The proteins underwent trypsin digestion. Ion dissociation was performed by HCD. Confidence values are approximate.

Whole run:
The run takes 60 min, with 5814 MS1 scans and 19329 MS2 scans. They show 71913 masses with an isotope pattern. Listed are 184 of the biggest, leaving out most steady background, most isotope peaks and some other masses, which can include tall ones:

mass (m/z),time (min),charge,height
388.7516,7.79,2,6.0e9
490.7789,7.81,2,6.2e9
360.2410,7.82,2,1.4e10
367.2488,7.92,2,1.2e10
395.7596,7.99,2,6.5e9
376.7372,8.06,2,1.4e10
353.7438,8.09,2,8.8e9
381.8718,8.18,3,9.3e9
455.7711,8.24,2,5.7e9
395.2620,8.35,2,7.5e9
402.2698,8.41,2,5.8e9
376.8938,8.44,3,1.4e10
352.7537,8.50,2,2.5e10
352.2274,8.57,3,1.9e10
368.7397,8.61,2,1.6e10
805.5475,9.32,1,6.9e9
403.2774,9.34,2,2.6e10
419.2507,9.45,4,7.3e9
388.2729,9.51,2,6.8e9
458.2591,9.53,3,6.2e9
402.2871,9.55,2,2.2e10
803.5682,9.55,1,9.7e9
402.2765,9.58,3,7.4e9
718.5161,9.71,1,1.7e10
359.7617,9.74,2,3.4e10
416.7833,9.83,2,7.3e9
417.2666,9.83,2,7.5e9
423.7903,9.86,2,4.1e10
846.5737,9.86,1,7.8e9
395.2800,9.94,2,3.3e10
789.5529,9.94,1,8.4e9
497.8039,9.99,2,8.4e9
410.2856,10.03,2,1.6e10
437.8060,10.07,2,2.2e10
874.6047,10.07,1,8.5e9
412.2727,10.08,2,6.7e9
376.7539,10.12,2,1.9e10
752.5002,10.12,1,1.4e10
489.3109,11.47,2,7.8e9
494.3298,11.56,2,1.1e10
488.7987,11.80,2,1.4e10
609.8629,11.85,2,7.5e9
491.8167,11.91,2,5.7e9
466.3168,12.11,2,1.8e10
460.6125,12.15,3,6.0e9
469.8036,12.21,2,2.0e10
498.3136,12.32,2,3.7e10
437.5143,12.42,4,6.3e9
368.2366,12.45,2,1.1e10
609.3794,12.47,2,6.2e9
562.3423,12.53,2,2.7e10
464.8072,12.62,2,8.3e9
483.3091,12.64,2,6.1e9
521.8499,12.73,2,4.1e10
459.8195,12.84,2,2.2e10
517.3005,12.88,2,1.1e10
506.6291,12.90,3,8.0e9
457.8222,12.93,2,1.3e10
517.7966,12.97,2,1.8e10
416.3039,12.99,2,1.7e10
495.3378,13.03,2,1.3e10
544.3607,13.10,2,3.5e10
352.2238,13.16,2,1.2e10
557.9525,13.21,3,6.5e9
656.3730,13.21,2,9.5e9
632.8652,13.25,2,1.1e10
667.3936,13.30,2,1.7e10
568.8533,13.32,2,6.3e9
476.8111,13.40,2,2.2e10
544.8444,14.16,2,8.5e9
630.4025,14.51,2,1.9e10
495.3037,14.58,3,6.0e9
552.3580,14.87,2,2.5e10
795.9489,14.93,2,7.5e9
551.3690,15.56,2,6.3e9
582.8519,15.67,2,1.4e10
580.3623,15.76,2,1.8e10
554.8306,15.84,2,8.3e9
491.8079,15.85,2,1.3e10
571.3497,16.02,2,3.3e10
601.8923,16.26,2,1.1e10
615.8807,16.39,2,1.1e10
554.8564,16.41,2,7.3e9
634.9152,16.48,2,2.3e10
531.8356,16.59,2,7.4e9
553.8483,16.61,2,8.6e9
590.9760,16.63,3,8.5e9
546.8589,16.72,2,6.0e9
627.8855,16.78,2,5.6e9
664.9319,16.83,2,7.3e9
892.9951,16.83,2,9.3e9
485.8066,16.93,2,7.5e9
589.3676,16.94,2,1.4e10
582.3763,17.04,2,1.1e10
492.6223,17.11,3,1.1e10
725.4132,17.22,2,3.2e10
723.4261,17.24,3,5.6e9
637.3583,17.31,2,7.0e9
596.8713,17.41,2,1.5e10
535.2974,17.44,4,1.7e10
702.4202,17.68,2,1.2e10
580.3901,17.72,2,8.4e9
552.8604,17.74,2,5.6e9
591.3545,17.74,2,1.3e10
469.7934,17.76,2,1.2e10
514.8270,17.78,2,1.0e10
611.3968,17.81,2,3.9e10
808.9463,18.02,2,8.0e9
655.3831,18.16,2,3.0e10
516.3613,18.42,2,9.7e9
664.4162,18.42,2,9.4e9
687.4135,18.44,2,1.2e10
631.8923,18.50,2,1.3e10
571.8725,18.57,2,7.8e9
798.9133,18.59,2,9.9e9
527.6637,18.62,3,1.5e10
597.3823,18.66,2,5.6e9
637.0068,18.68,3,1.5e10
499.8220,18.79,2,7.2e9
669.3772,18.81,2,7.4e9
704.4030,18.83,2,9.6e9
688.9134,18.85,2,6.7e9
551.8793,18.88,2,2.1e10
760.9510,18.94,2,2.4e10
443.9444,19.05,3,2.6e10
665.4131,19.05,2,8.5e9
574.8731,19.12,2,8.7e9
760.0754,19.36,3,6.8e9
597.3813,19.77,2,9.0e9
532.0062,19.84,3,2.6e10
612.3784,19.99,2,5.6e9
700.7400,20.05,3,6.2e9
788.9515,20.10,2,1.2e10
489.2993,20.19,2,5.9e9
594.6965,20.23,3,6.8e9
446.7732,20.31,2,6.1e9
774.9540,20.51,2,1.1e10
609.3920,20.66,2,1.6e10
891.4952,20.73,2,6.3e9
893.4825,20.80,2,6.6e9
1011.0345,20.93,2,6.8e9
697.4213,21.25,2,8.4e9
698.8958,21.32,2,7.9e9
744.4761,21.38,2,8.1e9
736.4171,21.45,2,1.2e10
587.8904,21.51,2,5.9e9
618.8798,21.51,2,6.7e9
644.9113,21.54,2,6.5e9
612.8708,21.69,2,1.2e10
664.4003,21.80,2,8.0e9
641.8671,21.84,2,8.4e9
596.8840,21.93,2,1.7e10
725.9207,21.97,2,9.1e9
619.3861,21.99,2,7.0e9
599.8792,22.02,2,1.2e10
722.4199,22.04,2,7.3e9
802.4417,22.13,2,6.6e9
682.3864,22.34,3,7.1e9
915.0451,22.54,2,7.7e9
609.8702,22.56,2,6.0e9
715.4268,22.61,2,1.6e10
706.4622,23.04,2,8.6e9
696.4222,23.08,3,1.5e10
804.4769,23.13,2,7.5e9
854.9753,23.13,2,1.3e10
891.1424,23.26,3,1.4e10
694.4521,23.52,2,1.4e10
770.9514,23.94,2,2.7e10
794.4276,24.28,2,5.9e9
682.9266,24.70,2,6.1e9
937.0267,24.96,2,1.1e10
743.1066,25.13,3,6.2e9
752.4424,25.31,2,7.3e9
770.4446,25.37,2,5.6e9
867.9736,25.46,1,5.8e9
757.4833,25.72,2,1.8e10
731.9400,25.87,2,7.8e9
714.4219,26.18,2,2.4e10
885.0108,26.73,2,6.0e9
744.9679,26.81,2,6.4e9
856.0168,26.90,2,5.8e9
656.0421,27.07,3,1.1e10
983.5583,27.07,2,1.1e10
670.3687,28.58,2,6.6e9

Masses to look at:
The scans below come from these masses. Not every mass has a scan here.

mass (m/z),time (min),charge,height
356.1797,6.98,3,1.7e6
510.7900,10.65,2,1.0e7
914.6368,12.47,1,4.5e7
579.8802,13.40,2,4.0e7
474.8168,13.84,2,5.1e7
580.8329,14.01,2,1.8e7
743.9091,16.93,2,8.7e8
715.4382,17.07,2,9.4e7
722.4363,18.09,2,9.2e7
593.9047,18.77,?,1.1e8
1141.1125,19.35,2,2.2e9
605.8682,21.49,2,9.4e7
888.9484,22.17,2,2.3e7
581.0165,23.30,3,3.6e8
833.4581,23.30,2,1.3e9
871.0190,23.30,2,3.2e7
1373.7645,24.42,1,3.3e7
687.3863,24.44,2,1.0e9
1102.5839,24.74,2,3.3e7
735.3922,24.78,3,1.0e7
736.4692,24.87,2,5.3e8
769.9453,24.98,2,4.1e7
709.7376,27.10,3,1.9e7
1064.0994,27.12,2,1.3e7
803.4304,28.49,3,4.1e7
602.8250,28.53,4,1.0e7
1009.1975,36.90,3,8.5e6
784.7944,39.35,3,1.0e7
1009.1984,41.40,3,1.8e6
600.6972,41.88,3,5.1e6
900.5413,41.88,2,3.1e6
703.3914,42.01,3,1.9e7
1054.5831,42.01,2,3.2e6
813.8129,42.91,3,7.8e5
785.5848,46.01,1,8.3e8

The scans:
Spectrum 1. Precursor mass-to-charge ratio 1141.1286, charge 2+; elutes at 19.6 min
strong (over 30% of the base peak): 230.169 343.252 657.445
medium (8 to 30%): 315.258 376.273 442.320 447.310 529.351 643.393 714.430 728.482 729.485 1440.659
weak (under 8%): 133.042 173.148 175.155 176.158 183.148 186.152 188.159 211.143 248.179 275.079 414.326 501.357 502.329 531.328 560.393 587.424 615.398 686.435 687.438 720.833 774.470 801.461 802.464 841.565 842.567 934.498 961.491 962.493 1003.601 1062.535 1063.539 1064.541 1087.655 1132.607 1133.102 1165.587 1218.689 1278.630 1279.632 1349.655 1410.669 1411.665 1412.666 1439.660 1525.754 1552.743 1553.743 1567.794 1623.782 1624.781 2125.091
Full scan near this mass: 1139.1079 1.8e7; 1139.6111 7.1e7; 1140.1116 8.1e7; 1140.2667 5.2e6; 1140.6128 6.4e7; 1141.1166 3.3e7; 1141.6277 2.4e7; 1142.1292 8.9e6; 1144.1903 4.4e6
Assignment: [+229.1629]-SITIANQTNC[+57.0215]PLYVTK[+229.1629] [0.20] or [+229.1629]-LVTLVHC[+57.0215]QLVEEEGRIR via the M+1 peak [0.10]
The fragments do not clearly separate these candidates.
Explained peaks for the leading candidate: imm. C(cam) = 133.04; intact tag = 230.17; y1 = 376.27; b3 = 531.33; prec-17^2 = 1132.61; prec-17^2 isotope = 1133.10

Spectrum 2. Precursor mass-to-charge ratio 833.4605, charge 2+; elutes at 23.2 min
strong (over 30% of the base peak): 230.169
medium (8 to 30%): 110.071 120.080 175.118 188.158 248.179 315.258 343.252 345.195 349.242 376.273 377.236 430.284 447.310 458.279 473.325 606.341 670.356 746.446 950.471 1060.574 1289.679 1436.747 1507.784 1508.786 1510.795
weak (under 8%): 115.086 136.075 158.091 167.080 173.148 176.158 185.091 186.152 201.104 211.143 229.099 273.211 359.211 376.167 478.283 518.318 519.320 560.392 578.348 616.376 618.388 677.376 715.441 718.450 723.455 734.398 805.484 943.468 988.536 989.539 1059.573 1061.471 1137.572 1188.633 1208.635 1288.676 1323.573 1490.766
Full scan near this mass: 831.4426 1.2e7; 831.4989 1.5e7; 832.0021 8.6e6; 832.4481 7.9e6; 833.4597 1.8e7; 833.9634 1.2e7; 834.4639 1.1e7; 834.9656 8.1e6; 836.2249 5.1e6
Assignment: [+229.1629]-DLPDLC[+57.0215]YLAK[+229.1629] [0.95]
Explained peaks: imm. Y = 136.08; intact tag = 230.17; b1 = 345.20; y1 = 376.27; a2 = 430.28; y2 = 447.31; b2 = 458.28; y3 = 560.39; b4 = 670.36; y4 = 723.46; b6 = 943.47

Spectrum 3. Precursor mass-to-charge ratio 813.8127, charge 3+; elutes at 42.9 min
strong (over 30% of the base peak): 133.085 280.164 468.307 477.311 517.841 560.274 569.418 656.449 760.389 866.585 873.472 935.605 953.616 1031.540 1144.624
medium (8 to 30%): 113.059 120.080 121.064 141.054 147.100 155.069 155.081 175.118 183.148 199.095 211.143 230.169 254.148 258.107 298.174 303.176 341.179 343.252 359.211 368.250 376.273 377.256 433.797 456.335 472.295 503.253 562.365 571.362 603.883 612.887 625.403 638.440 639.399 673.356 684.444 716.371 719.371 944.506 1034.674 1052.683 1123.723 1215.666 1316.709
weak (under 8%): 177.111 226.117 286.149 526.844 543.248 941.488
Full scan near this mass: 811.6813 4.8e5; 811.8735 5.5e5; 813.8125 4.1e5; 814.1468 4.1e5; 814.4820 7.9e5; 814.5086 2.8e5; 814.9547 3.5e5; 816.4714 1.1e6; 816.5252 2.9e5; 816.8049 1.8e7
Assignment: [+229.1629]-ILLSPLSVATALSALSLGAEQR [0.99]
Explained peaks: y1 = 175.12; int(PL-28) = 183.15; int(PL) = 211.14; intact tag = 230.17; int(EQ) = 258.11; int(LSP-18) = 280.16; y2-17 = 286.15; int(LSP) = 298.17; y2 = 303.18; b1 = 343.25; b2 = 456.34; y4 = 503.25; y5-17 = 543.25; y5 = 560.27; b3 = 569.42; b4-18 = 638.44; b4 = 656.45; y6 = 673.36; y7 = 760.39; b6 = 866.59; y8 = 873.47; b7-18 = 935.61; y9 = 944.51; b7 = 953.62; y10 = 1031.54; b8-18 = 1034.67; b8 = 1052.68; b9 = 1123.72; y11 = 1144.62; y12 = 1215.67; y13 = 1316.71

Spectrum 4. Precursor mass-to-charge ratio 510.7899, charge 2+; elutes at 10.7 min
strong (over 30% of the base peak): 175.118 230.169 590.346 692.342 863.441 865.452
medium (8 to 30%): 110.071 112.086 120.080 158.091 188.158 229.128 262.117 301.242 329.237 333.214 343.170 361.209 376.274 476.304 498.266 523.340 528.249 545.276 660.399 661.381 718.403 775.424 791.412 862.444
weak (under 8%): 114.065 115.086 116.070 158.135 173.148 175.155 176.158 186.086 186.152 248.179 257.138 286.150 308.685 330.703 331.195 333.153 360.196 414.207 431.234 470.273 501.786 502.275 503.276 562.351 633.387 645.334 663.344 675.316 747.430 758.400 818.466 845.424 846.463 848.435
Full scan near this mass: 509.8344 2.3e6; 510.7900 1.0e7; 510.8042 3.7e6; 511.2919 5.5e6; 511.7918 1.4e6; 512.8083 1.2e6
Assignment: [+229.1629]-VFNAGGAR [0.99]
Explained peaks: imm. R-17 = 112.09; imm. F = 120.08; y1-17 = 158.09; y1 = 175.12; int(NA) = 186.09; y2-17 = 229.13; intact tag = 230.17; int(FN) = 262.12; y3-17 = 286.15; a1 = 301.24; b1 = 329.24; int(FNA) = 333.15; y4-17 = 343.17; y4 = 360.20; y5-17 = 414.21; y5 = 431.23; b2 = 476.30; prec-18^2 = 501.79; prec-17^2 = 502.28; y6-17 = 528.25; y6 = 545.28; a3 = 562.35; b3 = 590.35; a4 = 633.39; b4 = 661.38; y7-17 = 675.32; y7 = 692.34; b5 = 718.40; a6 = 747.43; b6-17 = 758.40; b6 = 775.42; a7 = 818.47; b7 = 846.46

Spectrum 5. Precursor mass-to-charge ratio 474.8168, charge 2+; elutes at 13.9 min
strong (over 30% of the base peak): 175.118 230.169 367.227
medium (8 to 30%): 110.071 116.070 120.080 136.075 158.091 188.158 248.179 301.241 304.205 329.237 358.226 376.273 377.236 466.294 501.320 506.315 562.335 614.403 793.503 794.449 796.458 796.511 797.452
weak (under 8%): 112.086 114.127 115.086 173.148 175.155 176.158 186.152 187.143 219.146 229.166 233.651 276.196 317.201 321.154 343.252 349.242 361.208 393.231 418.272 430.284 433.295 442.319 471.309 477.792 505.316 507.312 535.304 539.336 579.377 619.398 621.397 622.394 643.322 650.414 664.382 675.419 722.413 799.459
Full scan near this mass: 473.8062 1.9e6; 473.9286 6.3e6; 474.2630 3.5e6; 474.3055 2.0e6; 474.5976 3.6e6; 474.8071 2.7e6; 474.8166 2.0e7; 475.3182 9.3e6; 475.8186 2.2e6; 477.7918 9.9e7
Assignment: none found

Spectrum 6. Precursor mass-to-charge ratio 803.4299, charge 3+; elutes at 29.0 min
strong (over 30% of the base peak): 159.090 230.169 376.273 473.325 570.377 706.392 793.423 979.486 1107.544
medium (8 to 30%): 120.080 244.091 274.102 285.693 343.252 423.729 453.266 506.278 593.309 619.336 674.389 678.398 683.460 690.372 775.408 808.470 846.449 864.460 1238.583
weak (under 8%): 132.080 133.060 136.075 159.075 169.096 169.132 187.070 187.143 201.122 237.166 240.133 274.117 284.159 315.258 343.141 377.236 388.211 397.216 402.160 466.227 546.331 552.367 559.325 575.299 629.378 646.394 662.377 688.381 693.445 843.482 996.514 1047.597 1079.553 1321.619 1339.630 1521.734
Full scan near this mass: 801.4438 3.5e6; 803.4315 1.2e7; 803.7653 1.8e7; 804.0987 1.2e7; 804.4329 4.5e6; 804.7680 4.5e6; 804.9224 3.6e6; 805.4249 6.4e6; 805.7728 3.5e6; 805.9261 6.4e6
Assignment: [+229.1629]-FESISADQMTLSWLPPK[+229.1629] [0.99]
Explained peaks: imm. F = 120.08; int(SA) = 159.08; imm. W = 159.09; int(AD) = 187.07; int(SI) = 201.12; intact tag = 230.17; y2^2 = 237.17; int(DQ) = 244.09; int(SAD) = 274.10; int(SW) = 274.12; y3^2 = 285.69; y1 = 376.27; b1 = 377.24; int(SADQ) = 402.16; y2 = 473.33; b2 = 506.28; y3-18 = 552.37; y3 = 570.38; b3-18 = 575.30; b3 = 593.31; a4 = 678.40; y4 = 683.46; b4-18 = 688.38; b4 = 706.39; b5-18 = 775.41; b5 = 793.42; b6-18 = 846.45; b6 = 864.46; b7 = 979.49; a8 = 1079.55; b8 = 1107.54; b9 = 1238.58; b10-18 = 1321.62; b10 = 1339.63; b12-18 = 1521.73

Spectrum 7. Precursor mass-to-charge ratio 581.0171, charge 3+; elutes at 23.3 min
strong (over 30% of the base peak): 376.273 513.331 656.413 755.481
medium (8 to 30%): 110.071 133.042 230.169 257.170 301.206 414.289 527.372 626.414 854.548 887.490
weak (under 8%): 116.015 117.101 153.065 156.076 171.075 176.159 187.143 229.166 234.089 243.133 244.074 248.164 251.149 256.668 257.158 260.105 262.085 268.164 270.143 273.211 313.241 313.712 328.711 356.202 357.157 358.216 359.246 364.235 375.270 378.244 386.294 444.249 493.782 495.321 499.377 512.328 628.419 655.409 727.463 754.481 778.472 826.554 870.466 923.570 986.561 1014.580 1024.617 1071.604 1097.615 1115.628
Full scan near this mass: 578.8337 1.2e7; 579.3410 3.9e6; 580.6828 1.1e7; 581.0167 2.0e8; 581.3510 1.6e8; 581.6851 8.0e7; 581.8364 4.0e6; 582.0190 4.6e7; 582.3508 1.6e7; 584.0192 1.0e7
Assignment: [+229.1629]-ALLEVVC[+57.0215]TLHK[+229.1629] [0.99]
Explained peaks: imm. H = 110.07; imm. C(cam) = 133.04; intact tag = 230.17; int(C[+57.0215]T-28) = 234.09; int(LE) = 243.13; int(C[+57.0215]T-18) = 244.07; int(LH) = 251.15; y2^2 = 257.17; int(VC[+57.0215]) = 260.11; int(C[+57.0215]T) = 262.09; a1 = 273.21; b1 = 301.21; y3^2 = 313.71; y1-17 = 359.25; y4^2 = 364.24; y1 = 376.27; a2 = 386.29; b2 = 414.29; y5^2 = 444.25; y6^2 = 493.78; y2-18 = 495.32; a3 = 499.38; y2 = 513.33; b3 = 527.37; y3 = 626.41; a4 = 628.42; b4 = 656.41; y4 = 727.46; b5 = 755.48; a6 = 826.55; b6 = 854.55; y5-17 = 870.47; y5 = 887.49; y6 = 986.56; b7 = 1014.58; b8-18 = 1097.62; b8 = 1115.63

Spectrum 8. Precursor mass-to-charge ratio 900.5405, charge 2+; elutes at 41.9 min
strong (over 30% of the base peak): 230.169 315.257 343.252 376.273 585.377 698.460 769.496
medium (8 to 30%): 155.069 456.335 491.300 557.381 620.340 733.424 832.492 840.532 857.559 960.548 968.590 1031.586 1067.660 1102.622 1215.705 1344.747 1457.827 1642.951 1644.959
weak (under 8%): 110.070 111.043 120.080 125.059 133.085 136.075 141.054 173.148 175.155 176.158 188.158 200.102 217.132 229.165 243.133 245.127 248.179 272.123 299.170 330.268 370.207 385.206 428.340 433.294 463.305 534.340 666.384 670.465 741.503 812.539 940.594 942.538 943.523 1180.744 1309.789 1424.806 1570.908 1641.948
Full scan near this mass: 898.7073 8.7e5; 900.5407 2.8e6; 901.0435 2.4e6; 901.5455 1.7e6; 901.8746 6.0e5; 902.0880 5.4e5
Assignment: [+229.1629]-ILELAAQVLEDK[+229.1629] [0.99]
Explained peaks: int(AQ) = 200.10; intact tag = 230.17; int(LE) = 243.13; int(AQV) = 299.17; a1 = 315.26; b1 = 343.25; int(AAQV) = 370.21; y1 = 376.27; int(ELAA) = 385.21; a2 = 428.34; b2 = 456.34; y2 = 491.30; a3 = 557.38; b3 = 585.38; y3 = 620.34; a4 = 670.47; b4 = 698.46; y4 = 733.42; a5 = 741.50; b5 = 769.50; a6 = 812.54; y5 = 832.49; b6 = 840.53; a7 = 940.59; y6-18 = 942.54; y6-17 = 943.52; y6 = 960.55; b7 = 968.59; y7 = 1031.59; b8 = 1067.66; y8 = 1102.62; b9 = 1180.74; y9 = 1215.71; b10 = 1309.79; y10 = 1344.75; b11 = 1424.81; y11 = 1457.83

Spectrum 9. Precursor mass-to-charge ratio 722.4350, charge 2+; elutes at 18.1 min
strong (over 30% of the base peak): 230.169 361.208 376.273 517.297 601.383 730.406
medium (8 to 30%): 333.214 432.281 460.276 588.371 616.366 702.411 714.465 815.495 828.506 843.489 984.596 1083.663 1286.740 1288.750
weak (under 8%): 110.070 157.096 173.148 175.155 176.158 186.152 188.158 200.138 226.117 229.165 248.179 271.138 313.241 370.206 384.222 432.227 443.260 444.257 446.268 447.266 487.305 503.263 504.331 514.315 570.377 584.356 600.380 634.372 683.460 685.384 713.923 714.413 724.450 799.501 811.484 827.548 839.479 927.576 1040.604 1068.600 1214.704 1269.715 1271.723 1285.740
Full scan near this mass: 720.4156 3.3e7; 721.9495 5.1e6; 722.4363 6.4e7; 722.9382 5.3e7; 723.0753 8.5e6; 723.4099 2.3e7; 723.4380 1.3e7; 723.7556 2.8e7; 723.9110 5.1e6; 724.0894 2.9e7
Assignment: [+229.1629]-MVGVNLPQK[+229.1629] [0.99]
Explained peaks: int(VG) = 157.10; int(PQ) = 226.12; intact tag = 230.17; int(GVN) = 271.14; a1 = 333.21; b1 = 361.21; int(VGVN) = 370.21; y1 = 376.27; int(GVNL) = 384.22; a2 = 432.28; b2 = 460.28; y2-17 = 487.31; y2 = 504.33; b3 = 517.30; y3-17 = 584.36; a4 = 588.37; y3 = 601.38; b4 = 616.37; a5 = 702.41; prec-17^2 = 713.92; y4 = 714.47; b5 = 730.41; y5-17 = 811.48; a6 = 815.50; y5 = 828.51; b6 = 843.49; y6 = 927.58; y7 = 984.60; a8 = 1040.60; b8 = 1068.60; y8 = 1083.66

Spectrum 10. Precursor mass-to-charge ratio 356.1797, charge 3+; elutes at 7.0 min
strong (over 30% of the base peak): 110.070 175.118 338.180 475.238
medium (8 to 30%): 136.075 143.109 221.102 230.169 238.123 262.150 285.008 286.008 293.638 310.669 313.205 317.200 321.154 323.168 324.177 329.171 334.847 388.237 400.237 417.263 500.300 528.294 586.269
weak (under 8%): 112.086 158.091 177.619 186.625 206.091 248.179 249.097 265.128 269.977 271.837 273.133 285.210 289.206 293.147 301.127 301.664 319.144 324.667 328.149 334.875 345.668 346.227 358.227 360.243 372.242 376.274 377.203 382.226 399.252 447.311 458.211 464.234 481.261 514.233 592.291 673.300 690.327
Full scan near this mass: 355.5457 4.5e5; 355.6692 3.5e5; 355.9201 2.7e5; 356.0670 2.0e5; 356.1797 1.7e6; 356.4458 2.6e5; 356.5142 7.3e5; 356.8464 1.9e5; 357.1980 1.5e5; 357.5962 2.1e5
Assignment: [+229.1629]-M[+15.9949]SAGNWR [0.90]
Explained peaks: imm. R-17 = 112.09; y1-17 = 158.09; y1 = 175.12; intact tag = 230.17; y3^2 = 238.12; y5-17^2 = 293.64; prec-64^3 = 334.85; y6^2 = 345.67; b1 = 377.20; b2-64 = 400.24; y3-17 = 458.21; b2 = 464.23; y3 = 475.24; b4-64 = 528.29; y5-17 = 586.27; b4 = 592.29; y6-17 = 673.30; y6 = 690.33

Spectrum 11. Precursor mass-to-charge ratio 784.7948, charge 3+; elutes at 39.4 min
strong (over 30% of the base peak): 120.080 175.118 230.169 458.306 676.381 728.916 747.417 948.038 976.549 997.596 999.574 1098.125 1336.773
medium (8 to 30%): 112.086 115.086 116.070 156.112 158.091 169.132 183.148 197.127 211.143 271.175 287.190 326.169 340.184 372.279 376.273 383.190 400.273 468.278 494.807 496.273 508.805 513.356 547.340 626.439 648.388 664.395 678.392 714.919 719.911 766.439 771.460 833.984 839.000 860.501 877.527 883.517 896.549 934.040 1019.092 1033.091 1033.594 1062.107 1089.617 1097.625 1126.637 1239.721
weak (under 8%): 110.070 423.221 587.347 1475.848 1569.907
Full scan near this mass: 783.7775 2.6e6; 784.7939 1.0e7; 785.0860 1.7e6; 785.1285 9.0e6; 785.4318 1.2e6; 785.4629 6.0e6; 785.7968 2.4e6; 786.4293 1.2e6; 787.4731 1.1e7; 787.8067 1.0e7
Assignment: [+229.1629]-GIFEALRPLETLPVEGLIR [0.99]
Explained peaks: imm. R-17 = 112.09; imm. F = 120.08; y1-17 = 158.09; int(PV-28) = 169.13; y1 = 175.12; int(PL-28) = 183.15; int(PV) = 197.13; int(PL) = 211.14; intact tag = 230.17; y2-17 = 271.18; b1 = 287.19; int(PVE) = 326.17; int(PLE) = 340.18; a2 = 372.28; int(PVEG) = 383.19; b2 = 400.27; y4 = 458.31; int(PVEGL) = 496.27; b7^2 = 508.81; b3 = 547.34; y5 = 587.35; a4 = 648.39; b4 = 676.38; b10^2 = 678.39; b11-18^2 = 719.91; b11^2 = 728.92; b5 = 747.42; y7-17 = 766.44; b13^2 = 833.98; y15^2 = 839.00; b6 = 860.50; b14^2 = 883.52; y8 = 896.55; b15^2 = 948.04; b16^2 = 976.55; y9 = 997.60; b7-17 = 999.57; b17^2 = 1033.09; y18^2 = 1033.59; y10 = 1126.64; y11 = 1239.72; y12 = 1336.77; y13-17 = 1475.85; b12 = 1569.91

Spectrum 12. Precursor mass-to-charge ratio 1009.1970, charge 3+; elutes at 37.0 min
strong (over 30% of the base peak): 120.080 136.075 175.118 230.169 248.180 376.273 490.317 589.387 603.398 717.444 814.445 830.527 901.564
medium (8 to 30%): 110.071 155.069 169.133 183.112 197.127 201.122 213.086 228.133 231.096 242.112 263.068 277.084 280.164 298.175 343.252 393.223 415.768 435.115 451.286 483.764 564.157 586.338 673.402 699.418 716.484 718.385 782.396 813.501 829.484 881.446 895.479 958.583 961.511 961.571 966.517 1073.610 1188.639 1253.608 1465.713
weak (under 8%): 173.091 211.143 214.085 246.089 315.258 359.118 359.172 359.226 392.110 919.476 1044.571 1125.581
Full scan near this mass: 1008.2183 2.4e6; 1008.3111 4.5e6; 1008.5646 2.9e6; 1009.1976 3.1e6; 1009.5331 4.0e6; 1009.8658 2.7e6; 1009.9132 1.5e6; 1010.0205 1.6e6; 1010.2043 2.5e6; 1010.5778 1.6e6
Assignment: [+229.1629]-LFVQLAGDDM[+15.9949]EVSATELMNILNK[+229.1629] [0.99]
Explained peaks: imm. F = 120.08; int(AT) = 173.09; int(TE-18) = 213.09; int(VQ) = 228.13; intact tag = 230.17; int(TE) = 231.10; int(MN) = 246.09; int(DM[+15.9949]) = 263.07; int(M[+15.9949]E) = 277.08; a1 = 315.26; b1 = 343.25; int(AGDD) = 359.12; int(LMN) = 359.17; y1 = 376.27; int(DM[+15.9949]E) = 392.11; y5^2 = 415.77; int(GDDM[+15.9949]) = 435.12; b2 = 490.32; b3 = 589.39; y3 = 603.40; y4 = 716.48; b4 = 717.44; b5-17 = 813.50; b5 = 830.53; b6 = 901.56; y14^2 = 919.48; b7 = 958.58; y6 = 961.57; b8 = 1073.61; b9 = 1188.64

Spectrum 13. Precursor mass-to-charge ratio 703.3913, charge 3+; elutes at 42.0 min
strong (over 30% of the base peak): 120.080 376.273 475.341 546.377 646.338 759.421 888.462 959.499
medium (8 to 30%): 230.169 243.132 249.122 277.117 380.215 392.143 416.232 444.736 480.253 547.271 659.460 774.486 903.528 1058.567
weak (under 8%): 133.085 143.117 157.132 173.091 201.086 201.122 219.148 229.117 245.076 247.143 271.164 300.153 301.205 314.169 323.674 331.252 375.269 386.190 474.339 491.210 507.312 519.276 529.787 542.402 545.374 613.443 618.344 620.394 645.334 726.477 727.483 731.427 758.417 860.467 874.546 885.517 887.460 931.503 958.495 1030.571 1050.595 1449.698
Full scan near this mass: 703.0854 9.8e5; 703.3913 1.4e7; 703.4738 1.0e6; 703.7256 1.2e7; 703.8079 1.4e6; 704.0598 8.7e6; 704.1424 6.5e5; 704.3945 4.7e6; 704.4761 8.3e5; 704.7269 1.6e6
Assignment: [+229.1629]-ADMVIEAVFEDLAVK[+229.1629] [0.99]
Explained peaks: imm. F = 120.08; int(EA-28) = 173.09; int(EA) = 201.09; int(DL-28) = 201.12; int(VF-28) = 219.15; int(DL) = 229.12; intact tag = 230.17; int(IE) = 243.13; int(ED) = 245.08; int(VF) = 247.14; int(FE-28) = 249.12; int(FE) = 277.12; int(EAV) = 300.15; b1 = 301.21; int(IEA) = 314.17; y1 = 376.27; int(FED) = 392.14; b2 = 416.23; y2 = 475.34; int(VFED) = 491.21; a3 = 519.28; y3 = 546.38; b3 = 547.27; a4 = 618.34; b4 = 646.34; y4 = 659.46; a5 = 731.43; b5 = 759.42; y5 = 774.49; a6 = 860.47; y6-18 = 885.52; b6 = 888.46; y6 = 903.53; a7 = 931.50; b7 = 959.50; a8 = 1030.57; y7 = 1050.60; b8 = 1058.57; b11 = 1449.70

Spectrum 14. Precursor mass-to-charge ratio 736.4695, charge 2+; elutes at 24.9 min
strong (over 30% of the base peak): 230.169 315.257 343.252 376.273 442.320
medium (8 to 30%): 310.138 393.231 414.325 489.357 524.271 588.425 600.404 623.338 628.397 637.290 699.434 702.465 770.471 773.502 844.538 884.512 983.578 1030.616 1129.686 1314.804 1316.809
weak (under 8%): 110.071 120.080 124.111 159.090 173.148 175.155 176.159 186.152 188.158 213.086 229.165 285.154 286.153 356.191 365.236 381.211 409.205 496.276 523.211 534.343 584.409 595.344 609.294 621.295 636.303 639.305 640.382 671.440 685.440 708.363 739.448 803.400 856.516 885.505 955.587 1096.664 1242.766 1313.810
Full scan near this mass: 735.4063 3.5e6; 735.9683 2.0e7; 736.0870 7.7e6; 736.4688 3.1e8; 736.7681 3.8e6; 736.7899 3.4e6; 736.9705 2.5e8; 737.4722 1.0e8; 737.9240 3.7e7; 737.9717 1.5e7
Assignment: [+229.1629]-LVWAANVLK[+229.1629] [0.99]
Explained peaks: imm. W = 159.09; intact tag = 230.17; int(ANV) = 285.15; int(VW) = 286.15; a1 = 315.26; b1 = 343.25; int(AANV) = 356.19; y1 = 376.27; a2 = 414.33; b2 = 442.32; y2 = 489.36; y3 = 588.43; a3 = 600.40; b3 = 628.40; a4 = 671.44; y4-17 = 685.44; b4 = 699.43; y4 = 702.47; b5 = 770.47; y5 = 773.50; y6 = 844.54; a6 = 856.52; b6 = 884.51; a7 = 955.59; b7 = 983.58; y7 = 1030.62; b8 = 1096.66; y8 = 1129.69

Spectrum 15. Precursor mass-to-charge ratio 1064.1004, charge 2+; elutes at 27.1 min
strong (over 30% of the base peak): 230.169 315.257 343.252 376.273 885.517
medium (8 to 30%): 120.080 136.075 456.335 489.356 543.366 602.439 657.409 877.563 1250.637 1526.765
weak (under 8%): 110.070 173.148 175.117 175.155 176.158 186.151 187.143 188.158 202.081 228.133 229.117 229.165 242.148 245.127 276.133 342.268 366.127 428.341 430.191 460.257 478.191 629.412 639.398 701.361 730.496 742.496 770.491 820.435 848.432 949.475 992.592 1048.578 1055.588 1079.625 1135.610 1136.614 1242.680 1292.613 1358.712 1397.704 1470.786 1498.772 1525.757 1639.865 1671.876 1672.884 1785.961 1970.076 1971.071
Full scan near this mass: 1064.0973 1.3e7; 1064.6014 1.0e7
Assignment: [+229.1629]-IISNLDYSDFQIIK[+229.1629] [0.99]
Explained peaks: imm. F = 120.08; imm. Y = 136.08; int(SN) = 202.08; int(NL) = 228.13; int(LD) = 229.12; intact tag = 230.17; int(QI) = 242.15; int(FQ) = 276.13; a1 = 315.26; b1 = 343.25; int(DYS) = 366.13; y1 = 376.27; a2 = 428.34; int(SNLD) = 430.19; b2 = 456.34; int(SDFQ) = 478.19; y2 = 489.36; b3 = 543.37; y3 = 602.44; a4 = 629.41; b4-18 = 639.40; b4 = 657.41; y4 = 730.50; a5 = 742.50; b5 = 770.49; y5 = 877.56; b6 = 885.52; y6 = 992.59; b7 = 1048.58; prec-17^2 = 1055.59; y7 = 1079.63; b8 = 1135.61; b8 isotope = 1136.61; y8 = 1242.68; b9 = 1250.64; b10 = 1397.70; y10 = 1470.79; b11 = 1525.76; b11 isotope = 1526.77; y12 = 1671.88; y12 isotope = 1672.88

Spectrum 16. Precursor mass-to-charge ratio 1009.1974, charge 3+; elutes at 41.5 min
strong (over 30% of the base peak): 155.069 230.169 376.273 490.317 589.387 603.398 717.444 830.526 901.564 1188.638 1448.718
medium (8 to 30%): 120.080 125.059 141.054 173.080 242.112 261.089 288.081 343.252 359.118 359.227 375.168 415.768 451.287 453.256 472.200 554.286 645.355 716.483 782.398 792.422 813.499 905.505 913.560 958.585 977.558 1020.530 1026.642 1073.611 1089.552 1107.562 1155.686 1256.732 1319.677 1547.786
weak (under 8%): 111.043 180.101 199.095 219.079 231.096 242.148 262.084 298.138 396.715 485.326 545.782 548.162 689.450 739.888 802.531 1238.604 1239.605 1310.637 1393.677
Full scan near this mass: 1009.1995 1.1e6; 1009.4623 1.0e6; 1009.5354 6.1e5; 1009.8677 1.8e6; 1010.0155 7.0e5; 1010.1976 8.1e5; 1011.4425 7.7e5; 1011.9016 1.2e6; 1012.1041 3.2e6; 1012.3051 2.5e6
The same precursor as scan 12, but 5 min later. A modification may sit on another residue here, which would move the fragments between the two sites. Shared peaks include scan 12's b6, b7, b8, b9, y1, y3, y4 and y5^2.
Assignment: [+229.1629]-LFVQLAGDDMEVSATELM[+15.9949]NILNK[+229.1629] [0.99]
Explained peaks: imm. F = 120.08; intact tag = 230.17; int(TE) = 231.10; int(QL) = 242.15; int(ME) = 261.09; int(M[+15.9949]N) = 262.08; int(GDD) = 288.08; b1 = 343.25; int(AGDD) = 359.12; int(LM[+15.9949]N) = 375.17; y1 = 376.27; y5^2 = 415.77; b2 = 490.32; b3 = 589.39; y3 = 603.40; a4 = 689.45; y4 = 716.48; b4 = 717.44; a5 = 802.53; b5-17 = 813.50; b5 = 830.53; b6 = 901.56; y6-64 = 913.56; b7 = 958.59; y6 = 977.56; y7-64 = 1026.64; b8 = 1073.61; y8-64 = 1155.69; b9 = 1188.64; y9-64 = 1256.73; b10 = 1319.68; b11 = 1448.72; b12 = 1547.79

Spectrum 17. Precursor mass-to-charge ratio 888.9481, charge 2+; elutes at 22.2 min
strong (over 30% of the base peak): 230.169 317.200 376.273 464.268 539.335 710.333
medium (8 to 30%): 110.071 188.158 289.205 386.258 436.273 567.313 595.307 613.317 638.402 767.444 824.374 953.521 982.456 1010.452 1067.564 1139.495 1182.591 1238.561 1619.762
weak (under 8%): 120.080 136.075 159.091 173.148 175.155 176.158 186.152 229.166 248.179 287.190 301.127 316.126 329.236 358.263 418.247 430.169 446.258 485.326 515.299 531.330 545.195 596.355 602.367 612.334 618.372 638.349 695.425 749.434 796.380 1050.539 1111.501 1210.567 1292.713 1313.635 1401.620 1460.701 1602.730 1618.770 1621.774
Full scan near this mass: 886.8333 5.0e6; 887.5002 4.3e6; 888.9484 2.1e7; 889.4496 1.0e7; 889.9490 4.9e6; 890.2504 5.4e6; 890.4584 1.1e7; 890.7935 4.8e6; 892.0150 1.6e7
Assignment: [+229.1629]-SFMN[+0.9840]NWEVYK[+229.1629] [0.99]
Explained peaks: imm. F = 120.08; imm. Y = 136.08; imm. W = 159.09; intact tag = 230.17; a1 = 289.21; int(NW) = 301.13; int(WE) = 316.13; b1 = 317.20; y1-18 = 358.26; y1 = 376.27; int(NWE) = 430.17; a2 = 436.27; b2-18 = 446.26; b2 = 464.27; y2 = 539.34; int(N[+0.9840]NWE) = 545.20; a3 = 567.31; b3 = 595.31; y3 = 638.40; b4 = 710.33; y4-18 = 749.43; y4 = 767.44; a5 = 796.38; b5 = 824.37; y5 = 953.52; a6 = 982.46; b6 = 1010.45; y6-17 = 1050.54; y6 = 1067.56; a7 = 1111.50; b7 = 1139.50; y7 = 1182.59; a8 = 1210.57; b8 = 1238.56; y8 = 1313.64; b9 = 1401.62; y9 = 1460.70

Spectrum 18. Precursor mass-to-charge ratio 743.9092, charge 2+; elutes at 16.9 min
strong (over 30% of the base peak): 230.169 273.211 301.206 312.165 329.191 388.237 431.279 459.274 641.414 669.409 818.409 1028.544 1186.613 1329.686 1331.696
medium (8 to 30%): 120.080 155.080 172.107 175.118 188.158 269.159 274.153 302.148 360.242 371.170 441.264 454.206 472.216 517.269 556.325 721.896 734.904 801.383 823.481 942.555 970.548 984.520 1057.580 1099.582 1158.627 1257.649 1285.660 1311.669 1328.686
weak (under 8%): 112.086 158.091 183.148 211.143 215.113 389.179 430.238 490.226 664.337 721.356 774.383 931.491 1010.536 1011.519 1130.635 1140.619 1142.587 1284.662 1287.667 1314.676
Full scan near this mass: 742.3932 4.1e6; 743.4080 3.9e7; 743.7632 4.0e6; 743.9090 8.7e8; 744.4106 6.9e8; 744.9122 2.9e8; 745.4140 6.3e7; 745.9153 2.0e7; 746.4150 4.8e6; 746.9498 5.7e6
Assignment: [+229.1629]-ASAPLPGFSTPGR [0.99]
Explained peaks: imm. R-17 = 112.09; imm. F = 120.08; int(PG) = 155.08; y1-17 = 158.09; y1 = 175.12; int(PL-28) = 183.15; int(PL) = 211.14; y2-17 = 215.11; intact tag = 230.17; a1 = 273.21; b1 = 301.21; int(PGF) = 302.15; y3-17 = 312.17; y3 = 329.19; a2 = 360.24; b2 = 388.24; int(PGFS) = 389.18; y4 = 430.24; a3 = 431.28; b3-18 = 441.26; b3 = 459.27; int(PGFST) = 490.23; y5 = 517.27; b4 = 556.33; a5 = 641.41; y6 = 664.34; b5 = 669.41; y7 = 721.36; prec-18^2 = 734.90; y8-17 = 801.38; y8 = 818.41; b7 = 823.48; y9 = 931.49; a8 = 942.56; b8 = 970.55; y10-18 = 1010.54; y10-17 = 1011.52; y10 = 1028.54; b9 = 1057.58; y11 = 1099.58; a10 = 1130.64; b10-18 = 1140.62; b10 = 1158.63; y12 = 1186.61

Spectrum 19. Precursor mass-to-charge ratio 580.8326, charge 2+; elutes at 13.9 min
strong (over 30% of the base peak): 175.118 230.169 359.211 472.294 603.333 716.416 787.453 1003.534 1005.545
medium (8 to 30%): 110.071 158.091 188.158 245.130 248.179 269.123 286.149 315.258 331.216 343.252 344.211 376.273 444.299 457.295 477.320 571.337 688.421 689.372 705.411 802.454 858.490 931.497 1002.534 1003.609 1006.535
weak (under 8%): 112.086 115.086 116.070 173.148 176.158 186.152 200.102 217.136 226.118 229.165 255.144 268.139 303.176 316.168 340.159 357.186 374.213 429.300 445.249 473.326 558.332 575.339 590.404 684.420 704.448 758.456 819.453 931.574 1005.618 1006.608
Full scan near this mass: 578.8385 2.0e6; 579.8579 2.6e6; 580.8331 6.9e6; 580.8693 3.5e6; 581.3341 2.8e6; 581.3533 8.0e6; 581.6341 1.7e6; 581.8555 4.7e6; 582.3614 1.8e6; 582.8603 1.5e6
Assignment: [+229.1629]-EIMIAAQR [0.99]
Explained peaks: imm. R-17 = 112.09; y1-17 = 158.09; y1 = 175.12; int(AQ) = 200.10; int(IM-28) = 217.14; intact tag = 230.17; int(IM) = 245.13; y2-17 = 286.15; y2 = 303.18; int(MIA) = 316.17; a1 = 331.22; y3-17 = 357.19; b1 = 359.21; y3 = 374.21; a2 = 444.30; y4 = 445.25; b2 = 472.29; y5 = 558.33; a3 = 575.34; b3 = 603.33; a4 = 688.42; y6 = 689.37; b4 = 716.42; b5 = 787.45; y7 = 802.45; b6 = 858.49

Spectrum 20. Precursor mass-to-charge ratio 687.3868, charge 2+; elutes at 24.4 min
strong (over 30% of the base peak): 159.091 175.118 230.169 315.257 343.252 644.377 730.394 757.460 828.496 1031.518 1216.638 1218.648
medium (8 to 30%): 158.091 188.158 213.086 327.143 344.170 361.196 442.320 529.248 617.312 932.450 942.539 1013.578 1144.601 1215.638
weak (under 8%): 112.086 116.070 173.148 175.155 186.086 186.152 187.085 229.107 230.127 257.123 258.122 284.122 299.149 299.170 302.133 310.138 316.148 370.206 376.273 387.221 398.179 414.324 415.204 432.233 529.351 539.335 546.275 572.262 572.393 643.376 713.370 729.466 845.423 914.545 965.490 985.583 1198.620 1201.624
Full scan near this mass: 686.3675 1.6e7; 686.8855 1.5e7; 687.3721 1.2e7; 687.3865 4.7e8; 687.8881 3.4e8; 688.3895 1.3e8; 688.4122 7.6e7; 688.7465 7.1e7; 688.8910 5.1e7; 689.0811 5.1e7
Assignment: [+229.1629]-LVSDIANAWR [0.99]
Explained peaks: imm. R-17 = 112.09; y1-17 = 158.09; imm. W = 159.09; y1 = 175.12; int(AN) = 186.09; int(AW-28) = 230.13; intact tag = 230.17; int(ANA) = 257.12; int(AW) = 258.12; int(VSD-18) = 284.12; int(IAN) = 299.17; int(VSD) = 302.13; a1 = 315.26; int(SDI) = 316.15; b1 = 343.25; y2-17 = 344.17; y2 = 361.20; int(IANA) = 370.21; a2 = 414.32; y3-17 = 415.20; y3 = 432.23; b2 = 442.32; y4-17 = 529.25; b3 = 529.35; y4 = 546.28; y5 = 617.31; b4 = 644.38; y6-17 = 713.37; a5 = 729.47; y6 = 730.39; b5 = 757.46; b6 = 828.50; y7 = 845.42; a7 = 914.55; y8 = 932.45; b7 = 942.54; a8 = 985.58; b8 = 1013.58; y9 = 1031.52

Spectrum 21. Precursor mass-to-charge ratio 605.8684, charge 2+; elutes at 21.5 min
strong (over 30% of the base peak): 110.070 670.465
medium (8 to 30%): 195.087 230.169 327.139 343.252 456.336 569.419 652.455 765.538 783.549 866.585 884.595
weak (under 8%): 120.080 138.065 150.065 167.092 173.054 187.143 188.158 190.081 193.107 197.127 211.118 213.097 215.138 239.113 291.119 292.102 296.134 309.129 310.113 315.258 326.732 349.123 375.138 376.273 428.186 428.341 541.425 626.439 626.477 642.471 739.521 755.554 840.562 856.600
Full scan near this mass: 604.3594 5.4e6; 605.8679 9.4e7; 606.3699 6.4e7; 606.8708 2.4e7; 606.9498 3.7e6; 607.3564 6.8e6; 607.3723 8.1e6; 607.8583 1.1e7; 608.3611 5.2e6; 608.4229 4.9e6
Assignment: [+229.1629]-LILTLTHGN [0.99]
Explained peaks: imm. H = 110.07; int(HG-28) = 167.09; y2-17 = 173.05; int(LT-28) = 187.14; y2 = 190.08; int(HG) = 195.09; int(LT-18) = 197.13; int(TH-28) = 211.12; int(LT) = 215.14; intact tag = 230.17; int(TH) = 239.11; int(THG) = 296.13; y3-18 = 309.13; y3-17 = 310.11; a1 = 315.26; y3 = 327.14; b1 = 343.25; y4 = 428.19; a2 = 428.34; b2 = 456.34; a3 = 541.43; b3 = 569.42; a4 = 642.47; b4-18 = 652.46; b4 = 670.47; a5 = 755.55; b5-18 = 765.54; b5 = 783.55; a6 = 856.60; b6-18 = 866.59; b6 = 884.60

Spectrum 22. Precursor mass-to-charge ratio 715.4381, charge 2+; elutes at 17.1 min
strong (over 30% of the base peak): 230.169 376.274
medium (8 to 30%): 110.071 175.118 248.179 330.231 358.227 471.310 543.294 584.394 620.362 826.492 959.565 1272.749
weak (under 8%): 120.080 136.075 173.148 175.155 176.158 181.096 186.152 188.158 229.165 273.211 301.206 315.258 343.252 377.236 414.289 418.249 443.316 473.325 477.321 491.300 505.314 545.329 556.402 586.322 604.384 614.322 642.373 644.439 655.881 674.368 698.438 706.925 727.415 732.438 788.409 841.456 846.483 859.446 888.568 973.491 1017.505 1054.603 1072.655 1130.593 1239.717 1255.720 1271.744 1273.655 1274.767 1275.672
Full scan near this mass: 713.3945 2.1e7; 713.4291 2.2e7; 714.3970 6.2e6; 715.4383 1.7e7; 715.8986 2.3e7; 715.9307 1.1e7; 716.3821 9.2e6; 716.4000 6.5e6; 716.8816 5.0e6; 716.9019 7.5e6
Assignment: [+229.1629]-QILNQIDK[+229.1629] [0.99]
Explained peaks: intact tag = 230.17; a1 = 330.23; b1 = 358.23; y1 = 376.27; a2 = 443.32; b2 = 471.31; y2 = 491.30; a3 = 556.40; b3 = 584.39; y3 = 604.38; b4 = 698.44; prec-17^2 = 706.93; y4 = 732.44; b5 = 826.49; y5 = 846.48; y6 = 959.57; b7 = 1054.60; y7 = 1072.66

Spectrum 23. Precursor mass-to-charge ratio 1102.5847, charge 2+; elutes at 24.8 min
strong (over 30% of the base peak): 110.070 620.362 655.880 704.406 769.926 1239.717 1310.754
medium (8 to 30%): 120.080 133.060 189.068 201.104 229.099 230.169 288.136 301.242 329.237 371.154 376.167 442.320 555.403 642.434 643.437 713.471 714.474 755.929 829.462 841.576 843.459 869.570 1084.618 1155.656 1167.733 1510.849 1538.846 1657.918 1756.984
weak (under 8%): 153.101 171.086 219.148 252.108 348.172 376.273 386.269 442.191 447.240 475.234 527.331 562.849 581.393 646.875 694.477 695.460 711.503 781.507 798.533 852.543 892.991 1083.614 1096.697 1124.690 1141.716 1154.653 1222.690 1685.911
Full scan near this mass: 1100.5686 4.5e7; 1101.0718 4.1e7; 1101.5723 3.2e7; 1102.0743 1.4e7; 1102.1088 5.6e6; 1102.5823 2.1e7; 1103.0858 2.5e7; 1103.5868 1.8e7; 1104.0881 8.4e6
Assignment: [+229.1629]-RVIISAPSADAPMFVMGVN [0.99]
Explained peaks: imm. F = 120.08; y1 = 133.06; int(MG) = 189.07; int(PM-28) = 201.10; int(PM) = 229.10; intact tag = 230.17; int(VMG) = 288.14; int(PSAD) = 371.15; int(PMF) = 376.17; b1 = 386.27; int(PSADA) = 442.19; int(PMFV) = 475.23; b9^2 = 562.85; b3-17 = 581.39; b10^2 = 620.36; b11-18^2 = 646.88; b11^2 = 655.88; b4-17 = 694.48; b12^2 = 704.41; b4 = 711.50; b13^2 = 769.93; b5-17 = 781.51; b5 = 798.53; a6 = 841.58; b14^2 = 843.46; b6-17 = 852.54; b6 = 869.57; b15^2 = 892.99; a9 = 1096.70; b9 = 1124.69; b10-17 = 1222.69; b10 = 1239.72; b11 = 1310.75; a13 = 1510.85; b13 = 1538.85; a14 = 1657.92; b14 = 1685.91

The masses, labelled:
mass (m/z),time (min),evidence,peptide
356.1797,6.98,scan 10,[+229.1629]-M[+15.9949]SAGNWR
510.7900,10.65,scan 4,[+229.1629]-VFNAGGAR
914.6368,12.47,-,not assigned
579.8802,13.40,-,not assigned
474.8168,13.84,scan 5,not assigned
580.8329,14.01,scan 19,[+229.1629]-EIMIAAQR
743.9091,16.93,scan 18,[+229.1629]-ASAPLPGFSTPGR
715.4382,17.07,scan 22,[+229.1629]-QILNQIDK[+229.1629]
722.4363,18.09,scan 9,[+229.1629]-MVGVNLPQK[+229.1629]
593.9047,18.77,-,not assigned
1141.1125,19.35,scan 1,[+229.1629]-SITIANQTNC[+57.0215]PLYVTK[+229.1629] (only a guess)
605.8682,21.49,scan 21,[+229.1629]-LILTLTHGN
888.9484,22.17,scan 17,[+229.1629]-SFMN[+0.9840]NWEVYK[+229.1629]
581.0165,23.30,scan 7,[+229.1629]-ALLEVVC[+57.0215]TLHK[+229.1629]
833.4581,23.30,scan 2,[+229.1629]-DLPDLC[+57.0215]YLAK[+229.1629]
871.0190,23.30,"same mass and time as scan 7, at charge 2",[+229.1629]-ALLEVVC[+57.0215]TLHK[+229.1629]
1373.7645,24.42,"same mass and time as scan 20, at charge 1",[+229.1629]-LVSDIANAWR
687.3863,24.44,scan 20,[+229.1629]-LVSDIANAWR
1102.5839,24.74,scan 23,[+229.1629]-RVIISAPSADAPMFVMGVN
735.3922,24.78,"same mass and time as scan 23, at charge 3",[+229.1629]-RVIISAPSADAPMFVMGVN
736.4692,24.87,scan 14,[+229.1629]-LVWAANVLK[+229.1629]
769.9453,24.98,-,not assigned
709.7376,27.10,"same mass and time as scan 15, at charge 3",[+229.1629]-IISNLDYSDFQIIK[+229.1629]
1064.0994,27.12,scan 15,[+229.1629]-IISNLDYSDFQIIK[+229.1629]
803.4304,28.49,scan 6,[+229.1629]-FESISADQMTLSWLPPK[+229.1629]
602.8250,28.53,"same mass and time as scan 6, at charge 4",[+229.1629]-FESISADQMTLSWLPPK[+229.1629]
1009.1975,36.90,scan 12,[+229.1629]-LFVQLAGDDM[+15.9949]EVSATELMNILNK[+229.1629]
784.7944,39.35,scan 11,[+229.1629]-GIFEALRPLETLPVEGLIR
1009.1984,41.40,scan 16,[+229.1629]-LFVQLAGDDMEVSATELM[+15.9949]NILNK[+229.1629]
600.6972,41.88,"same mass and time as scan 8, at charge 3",[+229.1629]-ILELAAQVLEDK[+229.1629]
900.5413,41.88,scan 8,[+229.1629]-ILELAAQVLEDK[+229.1629]
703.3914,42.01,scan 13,[+229.1629]-ADMVIEAVFEDLAVK[+229.1629]
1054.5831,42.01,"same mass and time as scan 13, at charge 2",[+229.1629]-ADMVIEAVFEDLAVK[+229.1629]
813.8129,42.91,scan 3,[+229.1629]-ILLSPLSVATALSALSLGAEQR
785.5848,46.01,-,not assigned